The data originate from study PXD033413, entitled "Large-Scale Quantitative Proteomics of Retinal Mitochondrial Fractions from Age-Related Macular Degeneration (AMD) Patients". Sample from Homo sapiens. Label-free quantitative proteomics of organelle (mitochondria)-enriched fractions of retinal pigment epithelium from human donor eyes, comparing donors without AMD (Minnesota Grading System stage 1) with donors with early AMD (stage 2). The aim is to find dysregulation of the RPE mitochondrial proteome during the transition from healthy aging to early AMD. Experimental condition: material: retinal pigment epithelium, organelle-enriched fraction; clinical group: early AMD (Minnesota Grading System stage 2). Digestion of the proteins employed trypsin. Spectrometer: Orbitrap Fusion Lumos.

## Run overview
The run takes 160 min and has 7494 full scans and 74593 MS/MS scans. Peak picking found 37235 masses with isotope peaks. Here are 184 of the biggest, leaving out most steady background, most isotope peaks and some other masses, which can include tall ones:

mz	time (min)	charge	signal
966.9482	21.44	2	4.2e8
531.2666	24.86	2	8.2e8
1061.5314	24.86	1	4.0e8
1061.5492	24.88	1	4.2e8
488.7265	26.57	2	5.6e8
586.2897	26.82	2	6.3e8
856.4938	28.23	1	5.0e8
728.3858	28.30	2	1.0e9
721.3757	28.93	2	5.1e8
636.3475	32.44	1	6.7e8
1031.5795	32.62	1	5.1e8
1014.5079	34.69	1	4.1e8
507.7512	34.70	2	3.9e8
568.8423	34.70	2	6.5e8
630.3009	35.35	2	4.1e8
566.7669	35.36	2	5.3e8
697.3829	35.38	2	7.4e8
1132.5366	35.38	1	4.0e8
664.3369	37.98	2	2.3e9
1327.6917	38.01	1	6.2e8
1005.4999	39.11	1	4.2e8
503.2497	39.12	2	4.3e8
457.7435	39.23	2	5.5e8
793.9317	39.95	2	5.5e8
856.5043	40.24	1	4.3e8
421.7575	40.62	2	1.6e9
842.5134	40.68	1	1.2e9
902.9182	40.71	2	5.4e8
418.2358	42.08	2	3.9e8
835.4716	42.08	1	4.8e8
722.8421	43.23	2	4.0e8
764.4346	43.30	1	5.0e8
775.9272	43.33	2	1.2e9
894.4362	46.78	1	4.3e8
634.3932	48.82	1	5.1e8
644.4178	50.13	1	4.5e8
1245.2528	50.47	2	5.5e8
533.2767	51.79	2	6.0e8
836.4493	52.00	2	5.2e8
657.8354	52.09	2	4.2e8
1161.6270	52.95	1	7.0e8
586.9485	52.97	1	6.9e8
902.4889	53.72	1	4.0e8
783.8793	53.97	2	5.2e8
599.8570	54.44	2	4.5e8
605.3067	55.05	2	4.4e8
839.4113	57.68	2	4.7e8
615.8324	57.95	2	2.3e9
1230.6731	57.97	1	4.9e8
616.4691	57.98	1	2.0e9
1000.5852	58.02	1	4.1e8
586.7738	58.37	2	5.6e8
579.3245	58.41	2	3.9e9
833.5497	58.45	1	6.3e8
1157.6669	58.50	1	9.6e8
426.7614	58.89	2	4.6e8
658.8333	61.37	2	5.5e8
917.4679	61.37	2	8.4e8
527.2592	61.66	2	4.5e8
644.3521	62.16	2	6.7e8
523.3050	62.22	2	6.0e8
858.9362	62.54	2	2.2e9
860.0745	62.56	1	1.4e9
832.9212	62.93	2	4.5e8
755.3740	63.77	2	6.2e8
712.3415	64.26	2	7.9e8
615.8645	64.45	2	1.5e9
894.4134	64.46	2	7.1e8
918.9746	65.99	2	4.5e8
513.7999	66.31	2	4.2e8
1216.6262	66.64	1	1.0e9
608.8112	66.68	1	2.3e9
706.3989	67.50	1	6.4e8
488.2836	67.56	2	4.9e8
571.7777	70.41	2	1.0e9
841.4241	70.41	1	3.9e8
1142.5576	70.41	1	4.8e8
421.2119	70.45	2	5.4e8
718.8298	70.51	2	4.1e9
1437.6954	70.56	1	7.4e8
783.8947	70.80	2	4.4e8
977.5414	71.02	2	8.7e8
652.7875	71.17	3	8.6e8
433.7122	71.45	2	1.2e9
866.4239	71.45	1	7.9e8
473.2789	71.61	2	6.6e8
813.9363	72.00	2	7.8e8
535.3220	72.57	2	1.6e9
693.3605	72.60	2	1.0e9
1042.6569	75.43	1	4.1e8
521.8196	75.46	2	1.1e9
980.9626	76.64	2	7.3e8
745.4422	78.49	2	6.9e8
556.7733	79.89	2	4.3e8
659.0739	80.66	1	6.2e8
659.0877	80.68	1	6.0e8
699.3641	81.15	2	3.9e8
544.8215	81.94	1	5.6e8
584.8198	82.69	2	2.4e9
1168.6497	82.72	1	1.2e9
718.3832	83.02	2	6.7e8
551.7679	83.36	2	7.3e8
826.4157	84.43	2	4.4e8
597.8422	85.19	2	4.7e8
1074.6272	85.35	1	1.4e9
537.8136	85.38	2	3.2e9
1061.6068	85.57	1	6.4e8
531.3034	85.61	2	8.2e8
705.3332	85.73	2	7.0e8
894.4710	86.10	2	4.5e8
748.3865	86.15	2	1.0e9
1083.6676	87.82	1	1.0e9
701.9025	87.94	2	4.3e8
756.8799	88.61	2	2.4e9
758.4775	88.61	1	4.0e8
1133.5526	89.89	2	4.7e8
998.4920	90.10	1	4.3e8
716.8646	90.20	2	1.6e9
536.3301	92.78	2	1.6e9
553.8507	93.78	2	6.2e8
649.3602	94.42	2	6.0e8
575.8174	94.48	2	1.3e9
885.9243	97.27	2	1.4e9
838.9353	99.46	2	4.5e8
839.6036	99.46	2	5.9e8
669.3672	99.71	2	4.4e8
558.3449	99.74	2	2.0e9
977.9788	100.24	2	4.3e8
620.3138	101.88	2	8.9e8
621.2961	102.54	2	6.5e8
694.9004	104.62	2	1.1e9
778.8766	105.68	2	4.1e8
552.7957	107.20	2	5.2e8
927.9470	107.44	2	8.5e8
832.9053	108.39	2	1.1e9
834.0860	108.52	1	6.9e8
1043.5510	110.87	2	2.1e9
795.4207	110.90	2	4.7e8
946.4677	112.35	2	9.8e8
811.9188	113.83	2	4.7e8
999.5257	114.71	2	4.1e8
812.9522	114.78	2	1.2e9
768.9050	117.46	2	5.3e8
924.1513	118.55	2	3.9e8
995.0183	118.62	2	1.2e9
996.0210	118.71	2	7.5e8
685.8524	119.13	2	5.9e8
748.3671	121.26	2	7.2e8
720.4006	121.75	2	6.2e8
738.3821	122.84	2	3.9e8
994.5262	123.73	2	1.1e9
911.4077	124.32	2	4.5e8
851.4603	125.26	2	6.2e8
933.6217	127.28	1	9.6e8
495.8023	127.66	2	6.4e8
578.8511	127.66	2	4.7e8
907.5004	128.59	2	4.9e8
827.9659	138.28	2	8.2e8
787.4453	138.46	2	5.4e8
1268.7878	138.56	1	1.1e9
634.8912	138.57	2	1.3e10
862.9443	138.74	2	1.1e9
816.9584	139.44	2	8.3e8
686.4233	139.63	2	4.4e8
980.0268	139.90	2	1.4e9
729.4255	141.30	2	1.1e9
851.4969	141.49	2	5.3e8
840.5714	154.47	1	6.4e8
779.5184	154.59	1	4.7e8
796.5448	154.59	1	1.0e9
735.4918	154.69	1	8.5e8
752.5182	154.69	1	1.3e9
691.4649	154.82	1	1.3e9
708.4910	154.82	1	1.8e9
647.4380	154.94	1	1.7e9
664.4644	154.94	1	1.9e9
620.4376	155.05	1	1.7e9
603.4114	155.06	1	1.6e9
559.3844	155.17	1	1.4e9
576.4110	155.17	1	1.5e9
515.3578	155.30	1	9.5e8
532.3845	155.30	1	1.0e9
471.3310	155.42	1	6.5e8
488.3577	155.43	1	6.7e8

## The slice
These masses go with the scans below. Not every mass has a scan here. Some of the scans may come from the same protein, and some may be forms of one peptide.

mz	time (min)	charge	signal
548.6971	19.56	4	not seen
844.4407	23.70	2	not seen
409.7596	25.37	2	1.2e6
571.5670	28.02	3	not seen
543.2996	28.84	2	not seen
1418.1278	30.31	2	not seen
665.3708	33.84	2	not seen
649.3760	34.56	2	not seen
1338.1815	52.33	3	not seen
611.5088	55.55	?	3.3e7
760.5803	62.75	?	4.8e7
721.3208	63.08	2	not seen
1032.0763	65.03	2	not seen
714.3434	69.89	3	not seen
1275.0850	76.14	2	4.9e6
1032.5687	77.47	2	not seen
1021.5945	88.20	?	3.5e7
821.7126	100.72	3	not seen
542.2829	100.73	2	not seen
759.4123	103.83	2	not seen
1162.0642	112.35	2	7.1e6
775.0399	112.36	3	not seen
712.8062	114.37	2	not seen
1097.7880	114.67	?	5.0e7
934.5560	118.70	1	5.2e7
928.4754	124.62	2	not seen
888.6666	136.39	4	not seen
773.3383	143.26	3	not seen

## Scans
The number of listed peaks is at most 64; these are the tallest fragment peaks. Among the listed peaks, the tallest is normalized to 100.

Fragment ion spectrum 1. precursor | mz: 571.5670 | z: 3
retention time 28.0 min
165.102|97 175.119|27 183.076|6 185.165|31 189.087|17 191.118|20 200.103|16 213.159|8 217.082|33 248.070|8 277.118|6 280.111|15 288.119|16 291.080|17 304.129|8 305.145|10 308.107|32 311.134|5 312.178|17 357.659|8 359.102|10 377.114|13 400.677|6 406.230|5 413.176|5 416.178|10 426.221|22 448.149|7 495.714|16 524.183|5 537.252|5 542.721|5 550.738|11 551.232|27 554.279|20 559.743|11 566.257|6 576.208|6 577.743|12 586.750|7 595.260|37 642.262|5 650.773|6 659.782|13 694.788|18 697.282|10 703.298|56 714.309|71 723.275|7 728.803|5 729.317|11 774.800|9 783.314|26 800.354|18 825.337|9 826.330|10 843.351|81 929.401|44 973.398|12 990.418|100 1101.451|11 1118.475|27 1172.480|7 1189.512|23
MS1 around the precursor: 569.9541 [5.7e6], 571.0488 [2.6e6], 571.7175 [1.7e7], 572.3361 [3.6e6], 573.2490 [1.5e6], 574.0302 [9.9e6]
Potential peptides:
  FC(cam)SEAQFEC(cam)QNHR	very strong, 99%
Fragment ions:
  175.12 y1+
  189.09 internal-SE-CO
  200.10 internal-AQ
  217.08 internal-SE
  248.07 internal-C(cam)S
  277.12 internal-FE
  280.11 a2+
  288.12 internal-SEA
  308.11 b2+
  312.18 y2+
  357.66 y5++
  359.10 internal-C(cam)SE-H2O
  377.11 internal-C(cam)SE
  413.18 y6-H2O++
  416.18 internal-SEAQ
  426.22 y3+
  448.15 internal-C(cam)SEA
  495.71 y7++
  524.18 b4+
  537.25 y4-NH3+
  550.74 y8-H2O++
  551.23 y8-NH3++
  554.28 y4+
  559.74 y8++
  586.75 y9-NH3++
  595.26 y9++
  650.77 y10-H2O++
  659.78 y10++
  694.79 y11-NH3++
  697.28 y5-NH3+
  703.30 y11++
  714.31 y5+
  723.28 b6+
  774.80 y12-NH3++
  783.31 y12++
  825.34 y6-H2O+
  826.33 y6-NH3+
  843.35 y6+
  973.40 y7-NH3+
  990.42 y7+
  1101.45 y8-NH3+
  1118.48 y8+
  1172.48 y9-NH3+
  1189.51 y9+

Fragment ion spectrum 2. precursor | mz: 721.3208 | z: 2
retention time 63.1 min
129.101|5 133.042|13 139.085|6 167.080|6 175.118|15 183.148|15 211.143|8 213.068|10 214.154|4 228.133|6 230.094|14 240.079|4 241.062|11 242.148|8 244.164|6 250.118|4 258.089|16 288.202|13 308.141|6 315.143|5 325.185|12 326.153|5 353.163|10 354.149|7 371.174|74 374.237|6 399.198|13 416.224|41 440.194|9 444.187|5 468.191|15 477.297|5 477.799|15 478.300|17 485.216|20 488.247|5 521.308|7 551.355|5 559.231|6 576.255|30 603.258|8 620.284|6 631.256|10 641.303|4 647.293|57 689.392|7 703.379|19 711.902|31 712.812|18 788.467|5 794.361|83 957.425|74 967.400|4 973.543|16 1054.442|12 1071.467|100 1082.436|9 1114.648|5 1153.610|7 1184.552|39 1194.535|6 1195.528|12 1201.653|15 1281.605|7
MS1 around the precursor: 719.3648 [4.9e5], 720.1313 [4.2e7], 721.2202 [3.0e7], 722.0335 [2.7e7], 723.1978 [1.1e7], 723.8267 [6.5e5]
Potential peptides:
  C(cam)PLNYFAC(cam)PSGR	very strong, 99%
Fragment ions:
  133.04 a1+
  175.12 y1+
  183.15 internal-PL-CO
  211.14 internal-PL
  228.13 internal-LN
  230.09 a2+
  240.08 b2-H2O+
  258.09 b2+
  315.14 y6-H2O++
  325.19 internal-PLN
  353.16 b3-H2O+
  371.17 b3+
  399.20 y4-NH3+
  416.22 y4+
  468.19 b4-NH3+
  485.22 b4+
  488.25 internal-PLNY
  559.23 y5-NH3+
  576.26 y5+
  631.26 b5-NH3+
  641.30 y11++
  647.29 y6+
  712.81 prec-NH3++
  794.36 y7+
  957.43 y8+
  1054.44 y9-NH3+
  1071.47 y9+
  1184.55 y10+
  1281.61 y11+
Likely also present: LQEVGQVSVSLQR, charge 2, m/z 721.90; its peaks: b2+ 242.15, y6+ 689.39, y7+ 788.47, y9+ 973.54, y11+ 1201.65

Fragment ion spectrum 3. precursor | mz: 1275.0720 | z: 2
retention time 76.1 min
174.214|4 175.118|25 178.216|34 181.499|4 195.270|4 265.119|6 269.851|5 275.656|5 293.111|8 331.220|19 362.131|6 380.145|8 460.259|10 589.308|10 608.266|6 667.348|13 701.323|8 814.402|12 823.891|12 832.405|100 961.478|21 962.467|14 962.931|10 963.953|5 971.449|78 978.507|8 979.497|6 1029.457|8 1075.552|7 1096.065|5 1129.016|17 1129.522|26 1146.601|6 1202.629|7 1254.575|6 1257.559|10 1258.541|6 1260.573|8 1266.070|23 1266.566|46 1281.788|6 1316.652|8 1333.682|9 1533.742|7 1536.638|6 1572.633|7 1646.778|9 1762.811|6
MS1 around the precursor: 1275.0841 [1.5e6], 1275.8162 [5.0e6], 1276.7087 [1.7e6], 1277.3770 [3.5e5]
Potential peptides:
  YESLDYDNSENQLFLEEERR	very strong, 99%
Fragment ions:
  175.12 y1+
  265.12 a2+
  293.11 b2+
  331.22 y2+
  362.13 b3-H2O+
  380.15 b3+
  460.26 y3+
  589.31 y4+
  608.27 b5+
  667.35 y10++
  701.32 y5-NH3+
  814.40 y6-NH3+
  823.89 y13-NH3++
  832.41 y13++
  961.48 y7-NH3+
  962.93 y15-NH3++
  971.45 y15++
  978.51 y7+
  1129.02 y18++
  1129.52 y18++ isotope
  1202.63 y9-NH3+
  1266.07 prec-H2O++
  1266.57 prec-NH3++
  1316.65 y10-NH3+
  1333.68 y10+
  1646.78 y13-NH3+

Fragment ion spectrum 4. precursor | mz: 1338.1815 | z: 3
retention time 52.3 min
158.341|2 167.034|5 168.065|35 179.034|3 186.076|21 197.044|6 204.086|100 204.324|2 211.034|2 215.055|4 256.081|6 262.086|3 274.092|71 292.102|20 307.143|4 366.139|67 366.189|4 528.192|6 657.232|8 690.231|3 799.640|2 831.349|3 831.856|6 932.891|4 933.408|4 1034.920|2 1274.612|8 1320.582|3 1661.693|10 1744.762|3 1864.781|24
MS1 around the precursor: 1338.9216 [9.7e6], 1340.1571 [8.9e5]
Potential peptides: unknown

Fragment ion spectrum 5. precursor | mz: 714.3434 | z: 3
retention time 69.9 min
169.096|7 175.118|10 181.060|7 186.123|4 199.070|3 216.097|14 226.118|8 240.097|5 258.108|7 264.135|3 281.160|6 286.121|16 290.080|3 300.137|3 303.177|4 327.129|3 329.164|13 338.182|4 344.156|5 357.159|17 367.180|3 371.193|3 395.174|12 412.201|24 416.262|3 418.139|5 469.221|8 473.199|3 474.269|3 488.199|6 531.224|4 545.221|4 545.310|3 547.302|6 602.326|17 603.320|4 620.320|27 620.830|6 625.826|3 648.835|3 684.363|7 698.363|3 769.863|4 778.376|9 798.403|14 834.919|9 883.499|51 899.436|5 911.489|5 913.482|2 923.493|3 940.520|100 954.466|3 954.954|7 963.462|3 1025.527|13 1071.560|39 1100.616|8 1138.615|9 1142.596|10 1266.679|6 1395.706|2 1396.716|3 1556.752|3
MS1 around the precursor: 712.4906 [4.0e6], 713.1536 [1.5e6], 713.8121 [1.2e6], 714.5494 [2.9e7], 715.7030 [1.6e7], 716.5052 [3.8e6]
Potential peptides:
  SQQEIC(cam)EQLNINHMIQR	very strong, 99%
Fragment ions:
  175.12 y1+
  199.07 b2-NH3+
  216.10 b2+
  303.18 y2+
  327.13 b3-NH3+
  344.16 b3+
  371.19 internal-QEI
  416.26 y3+
  418.14 internal-C(cam)EQ
  473.20 b4+
  531.22 internal-QEIC(cam)
  547.30 y4+
  684.36 y5+
  698.36 y11++
  769.86 y12-NH3++
  778.38 y12++
  798.40 y6+
  834.92 y13++
  899.44 y14++
  911.49 y7+
  954.47 y15-H2O++
  954.95 y15-NH3++
  963.46 y15++
  1025.53 y8+
  1138.62 y9+
  1266.68 y10+
  1395.71 y11+
  1396.72 y11+ isotope

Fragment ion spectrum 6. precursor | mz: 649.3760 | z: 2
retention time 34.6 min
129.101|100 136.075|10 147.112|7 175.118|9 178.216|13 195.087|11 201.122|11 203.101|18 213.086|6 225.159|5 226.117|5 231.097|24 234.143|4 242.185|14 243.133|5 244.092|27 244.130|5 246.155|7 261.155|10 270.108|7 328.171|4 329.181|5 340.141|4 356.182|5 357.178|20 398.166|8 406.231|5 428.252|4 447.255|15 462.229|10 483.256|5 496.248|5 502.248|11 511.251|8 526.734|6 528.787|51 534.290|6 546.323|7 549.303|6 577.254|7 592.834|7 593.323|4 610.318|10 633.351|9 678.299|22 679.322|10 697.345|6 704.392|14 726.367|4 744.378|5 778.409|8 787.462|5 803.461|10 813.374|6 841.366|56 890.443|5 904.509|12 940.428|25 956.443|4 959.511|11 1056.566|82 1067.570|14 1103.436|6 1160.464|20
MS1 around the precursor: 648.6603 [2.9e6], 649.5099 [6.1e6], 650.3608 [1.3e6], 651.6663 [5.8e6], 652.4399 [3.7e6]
Potential peptides:
  LKPGDQLVSVNK	very strong, 99%
Fragment ions:
  129.10 y1-H2O+
  147.11 y1+
  225.16 b2-NH3+
  242.19 b2+
  244.13 y2-NH3+
  261.16 y2+
  270.11 internal-PGD
  357.18 internal-DQL
  398.17 internal-PGDQ
  428.25 internal-QLVS
  447.26 y4+
  511.25 internal-PGDQL
  528.79 y10++
  546.32 y5+
  592.83 y11++
  610.32 internal-PGDQLV
  787.46 y7+
  959.51 y9+
  1056.57 y10+

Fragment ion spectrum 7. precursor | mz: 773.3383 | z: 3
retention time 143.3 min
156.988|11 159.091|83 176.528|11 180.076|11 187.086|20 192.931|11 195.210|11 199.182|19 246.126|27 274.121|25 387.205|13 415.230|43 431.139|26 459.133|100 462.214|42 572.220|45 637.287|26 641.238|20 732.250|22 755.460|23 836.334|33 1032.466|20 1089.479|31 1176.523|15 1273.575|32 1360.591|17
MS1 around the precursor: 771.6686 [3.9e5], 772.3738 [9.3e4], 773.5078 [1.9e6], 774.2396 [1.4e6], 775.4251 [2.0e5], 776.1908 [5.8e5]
Potential peptides:
  C(pyrocam)EWLC(cam)LLSPSGPVC(cam)TC(cam)PNGK	moderate, 70%
Fragment ions:
  159.09 imm. W
  246.13 internal-LC(cam)-CO
  274.12 internal-LC(cam)
  387.21 internal-LC(cam)L
  415.23 y4+
  431.14 a3+
  459.13 b3+
  572.22 b4+
  637.29 y12++
  732.25 b5+
  836.33 y7+
  1032.47 y9+
  1089.48 y10+
  1176.52 y11+
  1273.58 y12+
  1360.59 y13+

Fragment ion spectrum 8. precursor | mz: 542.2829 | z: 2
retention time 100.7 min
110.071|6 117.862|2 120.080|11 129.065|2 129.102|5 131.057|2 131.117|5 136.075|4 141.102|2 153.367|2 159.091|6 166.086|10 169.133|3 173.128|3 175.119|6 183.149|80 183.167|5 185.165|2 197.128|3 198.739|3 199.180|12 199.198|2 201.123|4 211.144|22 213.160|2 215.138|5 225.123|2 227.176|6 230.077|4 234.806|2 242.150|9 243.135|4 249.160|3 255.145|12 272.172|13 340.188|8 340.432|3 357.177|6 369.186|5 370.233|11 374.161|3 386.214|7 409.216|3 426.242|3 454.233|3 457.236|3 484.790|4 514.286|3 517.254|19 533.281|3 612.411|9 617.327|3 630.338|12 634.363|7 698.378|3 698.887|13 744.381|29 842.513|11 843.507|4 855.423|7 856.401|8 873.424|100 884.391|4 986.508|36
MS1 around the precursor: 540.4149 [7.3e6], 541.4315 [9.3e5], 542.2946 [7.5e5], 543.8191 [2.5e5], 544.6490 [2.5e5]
Potential peptides:
  PIENLMNPR	very strong, 99%
Fragment ions:
  175.12 y1+
  183.15 a2+
  211.14 b2+
  215.14 internal-IE-CO
  225.12 internal-IE-H2O
  243.14 internal-IE
  255.15 y2-NH3+
  272.17 y2+
  340.19 b3+
  357.18 internal-IEN
  369.19 y3-NH3+
  386.21 y3+
  454.23 b4+
  517.25 y4+
  533.28 prec-H2O++
  630.34 y5+
  744.38 y6+
  856.40 y7-NH3+
  873.42 y7+
  986.51 y8+

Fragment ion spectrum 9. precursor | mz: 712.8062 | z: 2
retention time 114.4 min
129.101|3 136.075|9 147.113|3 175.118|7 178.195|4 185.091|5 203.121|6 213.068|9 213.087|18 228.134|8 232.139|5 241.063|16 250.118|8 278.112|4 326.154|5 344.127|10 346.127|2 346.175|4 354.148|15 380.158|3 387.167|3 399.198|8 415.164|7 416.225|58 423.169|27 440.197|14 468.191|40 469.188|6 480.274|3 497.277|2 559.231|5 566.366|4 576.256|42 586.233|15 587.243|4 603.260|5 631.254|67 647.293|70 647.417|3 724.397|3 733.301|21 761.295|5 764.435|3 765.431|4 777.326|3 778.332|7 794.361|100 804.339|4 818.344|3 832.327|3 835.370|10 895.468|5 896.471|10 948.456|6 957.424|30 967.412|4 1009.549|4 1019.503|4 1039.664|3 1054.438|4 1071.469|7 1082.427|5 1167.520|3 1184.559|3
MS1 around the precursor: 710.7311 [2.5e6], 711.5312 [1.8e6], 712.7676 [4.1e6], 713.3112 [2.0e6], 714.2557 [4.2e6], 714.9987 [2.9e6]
Compared with scan 2, this peptide measures about 17.03 Da lighter. Recurring here: scan 2's y1+, y4+, y5+, y6+, y7+, y8+, y9+ and y10+. Moved by the same mass: scan 2's b2+ to 241.06, b3+ to 354.15, b4+ to 468.19.
Potential peptides:
  C(pyrocam)PLNYFAC(cam)PSGR	moderate, 75%
Fragment ions:
  136.08 imm. Y
  175.12 y1+
  185.09 internal-PS
  213.07 a2+
  228.13 internal-LN
  232.14 y2+
  241.06 b2+
  250.12 internal-NY-CO
  278.11 internal-NY
  326.15 a3+
  354.15 b3+
  399.20 y4-NH3+
  416.23 y4+
  440.20 a4+
  468.19 b4+
  559.23 y5-NH3+
  576.26 y5+
  603.26 a5+
  631.25 b5+
  647.29 y6+
  761.30 b6-NH3+
  794.36 y7+
  832.33 b7-NH3+
  957.42 y8+
  1054.44 y9-NH3+
  1071.47 y9+
  1167.52 y10-NH3+
  1184.56 y10+

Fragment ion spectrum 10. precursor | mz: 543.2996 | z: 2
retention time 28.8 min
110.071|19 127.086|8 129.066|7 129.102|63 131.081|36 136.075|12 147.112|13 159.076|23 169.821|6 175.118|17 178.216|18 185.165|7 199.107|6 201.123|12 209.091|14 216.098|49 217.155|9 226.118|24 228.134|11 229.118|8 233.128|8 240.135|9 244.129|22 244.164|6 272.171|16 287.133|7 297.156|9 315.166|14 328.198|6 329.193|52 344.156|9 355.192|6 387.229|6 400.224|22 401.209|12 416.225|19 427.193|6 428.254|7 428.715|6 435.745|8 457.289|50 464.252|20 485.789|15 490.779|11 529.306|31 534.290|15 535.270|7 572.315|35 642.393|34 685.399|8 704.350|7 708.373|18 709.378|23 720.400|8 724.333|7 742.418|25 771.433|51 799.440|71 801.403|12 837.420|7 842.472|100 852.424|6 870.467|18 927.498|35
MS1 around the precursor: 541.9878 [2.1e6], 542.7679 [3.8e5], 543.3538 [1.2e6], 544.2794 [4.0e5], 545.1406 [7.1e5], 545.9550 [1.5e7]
Potential peptides:
  DKAELISGPR	very strong, 99%
Fragment ions:
  175.12 y1+
  226.12 b2-H2O+
  244.13 b2+
  272.17 y2+
  297.16 b3-H2O+
  315.17 b3+
  329.19 y3+
  416.23 y4+
  485.79 y9++
  529.31 y5+
  534.29 prec-H2O++
  642.39 y6+
  771.43 y7+
  842.47 y8+

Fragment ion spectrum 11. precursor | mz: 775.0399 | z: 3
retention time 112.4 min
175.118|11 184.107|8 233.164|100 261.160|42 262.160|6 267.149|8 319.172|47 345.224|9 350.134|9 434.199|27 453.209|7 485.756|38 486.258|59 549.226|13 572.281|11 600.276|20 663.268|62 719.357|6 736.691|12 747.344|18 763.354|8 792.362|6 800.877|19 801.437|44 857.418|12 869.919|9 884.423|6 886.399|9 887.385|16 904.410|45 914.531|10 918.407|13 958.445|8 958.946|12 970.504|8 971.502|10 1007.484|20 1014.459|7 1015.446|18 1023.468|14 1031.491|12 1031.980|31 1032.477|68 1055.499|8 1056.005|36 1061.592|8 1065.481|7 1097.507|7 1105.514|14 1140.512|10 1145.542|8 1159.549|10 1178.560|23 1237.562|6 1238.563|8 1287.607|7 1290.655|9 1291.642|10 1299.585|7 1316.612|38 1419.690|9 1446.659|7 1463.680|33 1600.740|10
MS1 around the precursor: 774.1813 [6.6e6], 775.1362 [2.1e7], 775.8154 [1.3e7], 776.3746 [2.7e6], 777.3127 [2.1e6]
Potential peptides:
  IFFSDIHFGNIQQINDDGSR	very strong, 99%
Fragment ions:
  175.12 y1+
  233.16 a2+
  261.16 b2+
  319.17 y3+
  350.13 internal-FSD
  434.20 y4+
  453.21 internal-SDIH
  549.23 y5+
  663.27 y6+
  792.36 y14-NH3++
  800.88 y14++
  857.42 y15++
  886.40 y8-H2O+
  887.39 y8-NH3+
  904.41 y8+
  958.45 y17++
  958.95 y17++ isotope
  1007.48 b8+
  1014.46 y9-H2O+
  1015.45 y9-NH3+
  1023.47 y18-NH3++
  1031.49 b18++
  1031.98 y18++
  1032.48 y9+
  1105.51 y19++
  1145.54 y10+
  1178.56 b10+
  1291.64 b11+
  1299.59 y12-NH3+
  1316.61 y12+
  1419.69 b12+
  1446.66 y13-NH3+
  1463.68 y13+
  1600.74 y14+

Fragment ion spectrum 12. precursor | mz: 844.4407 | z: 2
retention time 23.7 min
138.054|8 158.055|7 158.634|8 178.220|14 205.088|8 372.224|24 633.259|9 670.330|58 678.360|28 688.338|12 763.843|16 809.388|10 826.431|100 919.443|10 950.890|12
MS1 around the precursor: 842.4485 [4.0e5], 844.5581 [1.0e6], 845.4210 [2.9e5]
Potential peptides: unidentified

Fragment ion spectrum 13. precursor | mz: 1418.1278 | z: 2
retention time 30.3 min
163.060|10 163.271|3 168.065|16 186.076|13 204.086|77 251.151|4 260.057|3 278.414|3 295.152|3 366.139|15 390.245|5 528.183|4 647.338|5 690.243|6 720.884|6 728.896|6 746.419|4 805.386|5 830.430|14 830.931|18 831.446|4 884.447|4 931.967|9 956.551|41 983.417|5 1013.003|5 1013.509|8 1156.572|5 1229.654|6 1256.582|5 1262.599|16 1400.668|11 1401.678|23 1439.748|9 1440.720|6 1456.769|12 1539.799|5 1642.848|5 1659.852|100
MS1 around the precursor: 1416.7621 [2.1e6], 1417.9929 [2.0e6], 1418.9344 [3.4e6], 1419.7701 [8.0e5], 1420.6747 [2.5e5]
Potential peptides:
  LN(HexNAc2Hex6)GTDPIVAADSKR	strong, 90%
Fragment ions:
  168.07 ox HexNAc-2H2O
  186.08 ox HexNAc-H2O
  204.09 ox HexNAc
  366.14 ox HexHexNAc
  390.25 y3+
  528.18 ox Hex2HexNAc
  647.34 y6+
  728.90 Y0++
  746.42 y7+
  830.43 Y1++
  830.93 Y1++ isotope
  931.97 Y2++
  956.55 y9+
  1013.00 Y3++
  1013.51 Y3++ isotope
  1229.65 y12+
  1456.77 Y0+
  1659.85 Y1+

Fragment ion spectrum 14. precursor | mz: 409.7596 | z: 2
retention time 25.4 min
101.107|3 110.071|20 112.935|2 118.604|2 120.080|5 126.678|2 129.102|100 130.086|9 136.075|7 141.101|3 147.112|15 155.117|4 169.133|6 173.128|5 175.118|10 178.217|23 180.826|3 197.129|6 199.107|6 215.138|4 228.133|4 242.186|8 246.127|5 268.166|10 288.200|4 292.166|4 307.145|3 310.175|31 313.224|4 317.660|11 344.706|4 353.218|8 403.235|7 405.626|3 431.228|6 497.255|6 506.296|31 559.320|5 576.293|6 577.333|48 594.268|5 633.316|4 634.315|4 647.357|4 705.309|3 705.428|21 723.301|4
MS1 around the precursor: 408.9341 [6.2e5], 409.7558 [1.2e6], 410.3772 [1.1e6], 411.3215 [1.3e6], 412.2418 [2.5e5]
Potential peptides:
  IKAPVYK	very strong, 99%
Fragment ions:
  101.11 imm. K
  129.10 y1-H2O+
  130.09 y1-NH3+
  136.08 imm. Y
  147.11 y1+
  197.13 b4-NH3++
  242.19 b2+
  268.17 internal-APV
  292.17 y2-H2O+
  310.18 y2+
  313.22 b3+
  344.71 y6-NH3++
  353.22 y6++
  431.23 internal-APVY
  506.30 y4+
  577.33 y5+
  705.43 y6+

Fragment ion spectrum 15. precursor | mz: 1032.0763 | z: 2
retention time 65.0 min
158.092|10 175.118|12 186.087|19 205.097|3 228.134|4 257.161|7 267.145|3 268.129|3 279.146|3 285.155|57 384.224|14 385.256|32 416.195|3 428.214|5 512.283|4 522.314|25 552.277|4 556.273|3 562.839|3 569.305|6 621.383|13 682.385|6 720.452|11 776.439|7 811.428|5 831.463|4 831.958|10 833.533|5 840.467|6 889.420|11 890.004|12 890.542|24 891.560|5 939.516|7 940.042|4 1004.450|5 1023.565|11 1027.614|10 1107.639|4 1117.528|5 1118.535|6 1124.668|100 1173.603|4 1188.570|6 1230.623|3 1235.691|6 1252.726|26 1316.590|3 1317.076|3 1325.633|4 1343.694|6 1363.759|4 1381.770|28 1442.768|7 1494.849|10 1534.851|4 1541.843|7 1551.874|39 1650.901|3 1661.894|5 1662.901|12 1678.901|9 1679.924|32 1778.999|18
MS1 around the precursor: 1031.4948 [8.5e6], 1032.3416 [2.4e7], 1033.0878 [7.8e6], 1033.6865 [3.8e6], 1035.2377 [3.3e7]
Potential peptides:
  NAVVQGLEQPHGLVVHPLR	very strong, 99%
Fragment ions:
  158.09 a2+
  175.12 y1+
  186.09 b2+
  228.13 internal-VQ
  257.16 a3+
  267.15 b3-H2O+
  268.13 b3-NH3+
  285.16 b3+
  384.22 b4+
  385.26 y3+
  428.21 internal-QGLE
  512.28 b5+
  522.31 y4+
  552.28 b6-NH3+
  562.84 y10++
  569.31 b6+
  621.38 y5+
  682.39 b7+
  720.45 y6+
  776.44 y14++
  811.43 b8+
  831.46 y15-H2O++
  831.96 y15-NH3++
  833.53 y7+
  840.47 y15++
  890.00 y16++
  1023.57 prec-NH3++
  1027.61 y9+
  1107.64 y10-NH3+
  1124.67 y10+
  1173.60 b11+
  1230.62 b12+
  1235.69 y11-NH3+
  1252.73 y11+
  1343.69 b13+
  1363.76 y12-H2O+
  1381.77 y12+
  1442.77 b14+
  1494.85 y13+
  1534.85 y14-NH3+
  1541.84 b15+
  1551.87 y14+
  1650.90 a16+
  1662.90 y15-NH3+
  1678.90 b16+
  1679.92 y15+
  1779.00 y16+
Likely also present: FGGQAYSDVEHTSVQC(cam)HALDGIEC(cam)ASPR, charge 3, m/z 1031.12; its peaks: b2+ 205.10, y8+ 889.42, y9+ 1004.45, y10+ 1117.53, y11+ 1188.57, y12+ 1325.63

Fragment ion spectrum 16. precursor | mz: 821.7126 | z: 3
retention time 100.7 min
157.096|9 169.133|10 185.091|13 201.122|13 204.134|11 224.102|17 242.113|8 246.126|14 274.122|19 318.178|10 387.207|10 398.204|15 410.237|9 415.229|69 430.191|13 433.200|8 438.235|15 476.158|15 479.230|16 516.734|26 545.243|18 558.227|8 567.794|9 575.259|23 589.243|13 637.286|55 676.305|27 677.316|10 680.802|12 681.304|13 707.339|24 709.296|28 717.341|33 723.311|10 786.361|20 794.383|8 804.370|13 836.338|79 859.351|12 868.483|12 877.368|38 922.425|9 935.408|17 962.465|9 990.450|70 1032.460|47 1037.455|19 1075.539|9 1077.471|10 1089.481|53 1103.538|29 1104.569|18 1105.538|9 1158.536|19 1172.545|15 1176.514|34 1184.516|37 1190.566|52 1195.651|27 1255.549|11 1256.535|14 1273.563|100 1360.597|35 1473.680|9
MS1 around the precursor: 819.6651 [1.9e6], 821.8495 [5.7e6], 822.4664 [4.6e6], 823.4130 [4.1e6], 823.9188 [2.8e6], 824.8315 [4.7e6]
Potential peptides:
  KC(cam)EWLC(cam)LLSPSGPVC(cam)TC(cam)PNGK	very strong, 99%
Fragment ions:
  157.10 internal-SP-CO
  185.09 internal-SP
  201.12 internal-LS
  204.13 y2+
  224.10 internal-PSG-H2O
  242.11 internal-PSG
  246.13 internal-LC(cam)-CO
  274.12 internal-LC(cam)
  318.18 y3+
  387.21 internal-LC(cam)L
  398.20 y4-NH3+
  415.23 y4+
  438.24 internal-PSGPV
  476.16 internal-C(cam)EW
  516.73 y9++
  545.24 y10++
  558.23 y5-NH3+
  575.26 y5+
  589.24 internal-C(cam)EWL
  637.29 y12++
  676.31 y6+
  680.80 y13++
  681.30 y13++ isotope
  707.34 b12-H2O++
  717.34 b5+
  836.34 y7+
  859.35 b6-H2O+
  877.37 b6+
  935.41 y8+
  990.45 b7+
  1032.46 y9+
  1075.54 a8+
  1089.48 y10+
  1103.54 b8+
  1176.51 y11+
  1190.57 b9+
  1255.55 y12-H2O+
  1256.54 y12-NH3+
  1273.56 y12+
  1360.60 y13+
  1473.68 y14+
Likely also present: GDDGIFDDNFIEER, charge 2, m/z 821.35; its peaks: y3+ 433.20, y7+ 922.43, y8+ 1037.46, y9+ 1184.52

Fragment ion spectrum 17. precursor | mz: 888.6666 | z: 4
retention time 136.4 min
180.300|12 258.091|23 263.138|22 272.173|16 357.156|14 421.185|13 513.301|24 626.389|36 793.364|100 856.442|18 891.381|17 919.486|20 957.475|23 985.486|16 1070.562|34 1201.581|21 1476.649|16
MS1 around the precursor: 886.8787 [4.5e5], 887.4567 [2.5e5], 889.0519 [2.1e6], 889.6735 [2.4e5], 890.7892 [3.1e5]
Potential peptides:
  TYSHLNIAGLVGSIDNDFC(cam)GTDMTIGTDSALHR	weak, 60%
Fragment ions:
  856.44 y8+
  957.48 b9+
  1070.56 b10+
  1201.58 y11+
  1476.65 b28-NH3++

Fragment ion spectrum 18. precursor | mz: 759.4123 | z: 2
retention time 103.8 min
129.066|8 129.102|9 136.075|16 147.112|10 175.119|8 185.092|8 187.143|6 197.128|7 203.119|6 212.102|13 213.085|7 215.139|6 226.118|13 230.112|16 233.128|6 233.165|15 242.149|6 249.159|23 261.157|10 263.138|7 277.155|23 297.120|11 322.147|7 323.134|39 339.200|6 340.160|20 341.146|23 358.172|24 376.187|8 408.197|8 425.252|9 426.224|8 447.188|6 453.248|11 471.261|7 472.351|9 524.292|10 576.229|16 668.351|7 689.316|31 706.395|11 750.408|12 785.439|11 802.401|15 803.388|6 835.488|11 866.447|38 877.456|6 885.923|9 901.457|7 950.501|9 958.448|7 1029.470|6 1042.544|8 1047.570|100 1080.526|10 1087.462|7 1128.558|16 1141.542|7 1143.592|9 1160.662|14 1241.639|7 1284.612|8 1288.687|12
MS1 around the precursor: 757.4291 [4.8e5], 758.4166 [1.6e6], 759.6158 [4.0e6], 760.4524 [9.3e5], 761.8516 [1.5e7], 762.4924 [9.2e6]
Potential peptides:
  QTQIPDYAELIVK	very strong, 99%
Fragment ions:
  129.10 y1-H2O+
  136.08 imm. Y
  147.11 y1+
  212.10 b2-H2O+
  213.09 b2-NH3+
  230.11 b2+
  339.20 internal-QIP
  340.16 b3-H2O+
  341.15 b3-NH3+
  358.17 b3+
  447.19 internal-PDYA
  453.25 b4-H2O+
  471.26 b4+
  472.35 y4+
  524.29 y9++
  576.23 internal-PDYAE
  689.32 internal-PDYAEL
  750.41 prec-H2O++
  835.49 y7+
  950.50 y8+
  1029.47 b9-NH3+
  1047.57 y9+
  1141.54 b10-H2O+
  1160.66 y10+

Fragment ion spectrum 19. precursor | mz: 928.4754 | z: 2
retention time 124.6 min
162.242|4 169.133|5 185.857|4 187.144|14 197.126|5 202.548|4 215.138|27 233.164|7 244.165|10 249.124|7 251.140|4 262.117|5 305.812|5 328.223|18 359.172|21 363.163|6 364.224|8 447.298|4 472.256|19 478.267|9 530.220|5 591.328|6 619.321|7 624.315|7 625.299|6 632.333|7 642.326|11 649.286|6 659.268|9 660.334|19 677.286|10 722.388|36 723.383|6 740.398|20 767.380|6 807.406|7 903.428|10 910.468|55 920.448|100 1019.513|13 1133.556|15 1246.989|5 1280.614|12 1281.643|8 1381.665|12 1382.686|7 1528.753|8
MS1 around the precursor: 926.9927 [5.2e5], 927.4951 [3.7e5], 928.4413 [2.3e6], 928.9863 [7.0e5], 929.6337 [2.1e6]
Potential peptides:
  TLLFTFNVPGSGNTYPK	strong, 90%
Fragment ions:
  187.14 a2+
  197.13 b2-H2O+
  215.14 b2+
  244.17 y2+
  249.12 internal-FT
  262.12 internal-FN
  328.22 b3+
  363.16 internal-TFN
  903.43 y9-NH3+
  920.45 y9+
  1019.51 y10+
  1133.56 y11+
  1280.61 y12+
  1381.67 y13+
  1528.75 y14+

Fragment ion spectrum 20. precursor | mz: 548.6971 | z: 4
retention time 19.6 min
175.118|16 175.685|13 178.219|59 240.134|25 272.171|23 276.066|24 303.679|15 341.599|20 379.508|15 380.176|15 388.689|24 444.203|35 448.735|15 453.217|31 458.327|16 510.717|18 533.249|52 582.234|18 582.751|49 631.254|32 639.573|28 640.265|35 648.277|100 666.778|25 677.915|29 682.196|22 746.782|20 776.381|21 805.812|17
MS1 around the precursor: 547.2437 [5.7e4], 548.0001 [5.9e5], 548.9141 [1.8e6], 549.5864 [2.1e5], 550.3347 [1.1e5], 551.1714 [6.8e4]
Potential peptides:
  C(cam)DGDHDC(cam)AD(-h2o)GSDEKDC(cam)TPR	weak, 40%
  C(cam)DGD(-h2o)HDC(cam)ADGSDEKDC(cam)TPR	very weak, 20%
  C(cam)DGDHD(-h2o)C(cam)ADGSDEKDC(cam)TPR	very weak, 20%
Fragment ions under the best match:
  175.12 y1+
  272.17 y2+
  276.07 b2+
  341.60 b6-H2O++
  380.18 y6-NH3++
  388.69 y6++
  444.20 y7-H2O++
  453.22 y7++
  510.72 y8++
  533.25 y4+
  582.23 y15+++
  582.75 y10++
  631.25 y11++
  639.57 y17+++
  648.28 y5+
  666.78 y12++
  677.92 y18+++
  682.20 b6-H2O+
  746.78 y13++
  776.38 y6+

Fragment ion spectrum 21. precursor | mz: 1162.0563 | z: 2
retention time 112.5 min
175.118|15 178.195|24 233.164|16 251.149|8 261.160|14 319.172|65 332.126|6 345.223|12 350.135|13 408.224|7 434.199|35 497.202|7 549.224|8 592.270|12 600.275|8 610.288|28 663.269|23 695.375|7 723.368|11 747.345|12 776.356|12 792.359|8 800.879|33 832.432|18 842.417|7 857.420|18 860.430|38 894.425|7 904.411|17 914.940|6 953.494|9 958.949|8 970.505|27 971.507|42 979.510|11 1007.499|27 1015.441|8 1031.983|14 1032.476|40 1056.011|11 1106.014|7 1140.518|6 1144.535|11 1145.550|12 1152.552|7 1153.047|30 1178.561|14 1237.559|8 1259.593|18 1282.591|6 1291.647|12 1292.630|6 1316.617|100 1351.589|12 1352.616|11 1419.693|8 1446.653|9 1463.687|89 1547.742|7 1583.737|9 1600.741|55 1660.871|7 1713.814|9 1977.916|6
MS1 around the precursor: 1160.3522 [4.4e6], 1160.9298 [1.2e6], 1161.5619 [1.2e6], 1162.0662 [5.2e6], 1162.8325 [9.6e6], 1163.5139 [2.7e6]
Same neutral mass as scan 11, in a different charge state and at about the same time. Recurring here: scan 11's y9+, y10+, y12+, y13+, y14+, y14++, y15++ and y18++.
Potential peptides:
  IFFSDIHFGNIQQINDDGSR	very strong, 99%
Fragment ions:
  175.12 y1+
  233.16 a2+
  251.15 internal-IH
  261.16 b2+
  319.17 y3+
  332.13 internal-FSD-H2O
  350.14 internal-FSD
  408.22 b3+
  434.20 y4+
  497.20 internal-FFSD
  549.22 y5+
  592.27 b5-H2O+
  610.29 b5+
  663.27 y6+
  695.38 a6+
  723.37 b6+
  776.36 y7+
  792.36 y14-NH3++
  800.88 y14++
  832.43 a7+
  842.42 b7-H2O+
  857.42 y15++
  860.43 b7+
  904.41 y8+
  914.94 y16++
  1007.50 b8+
  1015.44 y9-NH3+
  1031.98 y18++
  1032.48 y9+
  1145.55 y10+
  1153.05 prec-H2O++
  1178.56 b10+
  1259.59 y11+
  1291.65 b11+
  1316.62 y12+
  1419.69 b12+
  1446.65 y13-NH3+
  1463.69 y13+
  1547.74 b13+
  1583.74 y14-NH3+
  1600.74 y14+
  1660.87 b14+
  1713.81 y15+

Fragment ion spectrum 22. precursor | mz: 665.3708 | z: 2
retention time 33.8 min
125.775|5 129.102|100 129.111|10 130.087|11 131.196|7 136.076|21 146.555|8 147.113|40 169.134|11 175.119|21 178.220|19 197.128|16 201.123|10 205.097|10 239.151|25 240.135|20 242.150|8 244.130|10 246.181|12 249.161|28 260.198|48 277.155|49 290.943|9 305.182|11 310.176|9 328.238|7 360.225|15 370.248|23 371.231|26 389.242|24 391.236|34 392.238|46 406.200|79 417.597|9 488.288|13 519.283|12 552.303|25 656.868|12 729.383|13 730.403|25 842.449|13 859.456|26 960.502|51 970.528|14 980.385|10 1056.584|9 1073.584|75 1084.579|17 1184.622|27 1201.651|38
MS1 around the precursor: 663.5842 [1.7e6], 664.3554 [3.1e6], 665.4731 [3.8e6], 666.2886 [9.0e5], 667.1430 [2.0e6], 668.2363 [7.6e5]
Potential peptides:
  KQLTEELQNVK	very strong, 99%
Fragment ions:
  129.10 y1-H2O+
  130.09 y1-NH3+
  147.11 y1+
  239.15 b2-H2O+
  240.14 b2-NH3+
  242.15 internal-QL
  246.18 y2+
  360.23 y3+
  370.25 b3+
  488.29 y4+
  656.87 prec-NH3++
  729.38 b6+
  730.40 y6+
  842.45 b7+
  859.46 y7+
  960.50 y8+
  970.53 b8+
  1073.58 y9+
  1084.58 b9+
  1184.62 y10-NH3+
  1201.65 y10+

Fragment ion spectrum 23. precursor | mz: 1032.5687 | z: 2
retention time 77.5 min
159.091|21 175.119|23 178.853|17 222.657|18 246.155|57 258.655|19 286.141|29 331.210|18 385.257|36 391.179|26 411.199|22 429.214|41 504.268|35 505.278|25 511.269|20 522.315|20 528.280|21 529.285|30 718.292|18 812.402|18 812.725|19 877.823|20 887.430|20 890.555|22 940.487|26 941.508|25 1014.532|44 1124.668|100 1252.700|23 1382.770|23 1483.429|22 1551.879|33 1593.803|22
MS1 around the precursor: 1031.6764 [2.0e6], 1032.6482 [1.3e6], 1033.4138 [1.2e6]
Against scan 15, this peptide measures about 0.98 Da heavier. Shared peaks include that scan's y1+, y3+, y4+, y10+ and y14+. Moved by the same mass: that scan's b3+ to 286.14, b8+ to 812.40.
Potential peptides:
  N(deam)AVVQGLEQPHGLVVHPLR	strong, 85%
Fragment ions:
  175.12 y1+
  286.14 b3+
  385.26 y3+
  522.32 y4+
  812.40 b8+
  890.56 y8+
  940.49 b9+
  1124.67 y10+
  1551.88 y14+

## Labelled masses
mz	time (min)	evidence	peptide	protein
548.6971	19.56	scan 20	C(cam)DGDHDC(cam)AD(-h2o)GSDEKDC(cam)TPR (only a guess)	LRP1, if the peptide is right
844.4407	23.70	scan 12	no label	-
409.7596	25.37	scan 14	IKAPVYK	FARSB
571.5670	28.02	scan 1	FC(cam)SEAQFEC(cam)QNHR	LRP1
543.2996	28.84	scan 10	DKAELISGPR	GGCX
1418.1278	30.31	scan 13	LN(HexNAc2Hex6)GTDPIVAADSKR	LRP1
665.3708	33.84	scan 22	KQLTEELQNVK	STXBP4
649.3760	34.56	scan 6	LKPGDQLVSVNK	STXBP4
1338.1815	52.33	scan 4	no label	-
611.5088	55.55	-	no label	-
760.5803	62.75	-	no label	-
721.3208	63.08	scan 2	C(cam)PLNYFAC(cam)PSGR	LRP1
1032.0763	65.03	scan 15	NAVVQGLEQPHGLVVHPLR	LRP1
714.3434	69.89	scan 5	SQQEIC(cam)EQLNINHMIQR	UBE4A
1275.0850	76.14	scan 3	YESLDYDNSENQLFLEEERR	CLCN7
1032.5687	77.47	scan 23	N(deam)AVVQGLEQPHGLVVHPLR	LRP1
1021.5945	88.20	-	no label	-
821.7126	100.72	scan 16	KC(cam)EWLC(cam)LLSPSGPVC(cam)TC(cam)PNGK	LRP1
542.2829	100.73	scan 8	PIENLMNPR	LRP1
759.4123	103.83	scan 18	QTQIPDYAELIVK	NF1
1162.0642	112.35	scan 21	IFFSDIHFGNIQQINDDGSR	LRP1
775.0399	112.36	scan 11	IFFSDIHFGNIQQINDDGSR	LRP1
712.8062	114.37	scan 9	C(pyrocam)PLNYFAC(cam)PSGR (uncertain)	LRP1, if the peptide is right
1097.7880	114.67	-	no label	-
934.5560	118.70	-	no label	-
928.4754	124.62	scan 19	TLLFTFNVPGSGNTYPK	-
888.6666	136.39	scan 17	TYSHLNIAGLVGSIDNDFC(cam)GTDMTIGTDSALHR (uncertain)	PFKL, if the peptide is right
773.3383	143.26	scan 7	C(pyrocam)EWLC(cam)LLSPSGPVC(cam)TC(cam)PNGK (uncertain)	LRP1, if the peptide is right

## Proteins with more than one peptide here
- Scans 1, 2, 8, 11, 13, 15, 16, 21 and 23: 7 peptides of Prolow-density lipoprotein receptor-related protein 1 (LRP1, Q07954). These scans cover residues 554-562, 1695-1713, 2255-2274, 2696-2707, 2733-2745, 4074-4087 and 4155-4175 of its 4544 residues. Scans 7, 9 and 20 may belong here too.
- Scans 6 and 22: 2 peptides of Syntaxin-binding protein 4 (STXBP4, Q6ZWJ1). These scans cover residues 64-75 and 326-336 of its 553 residues.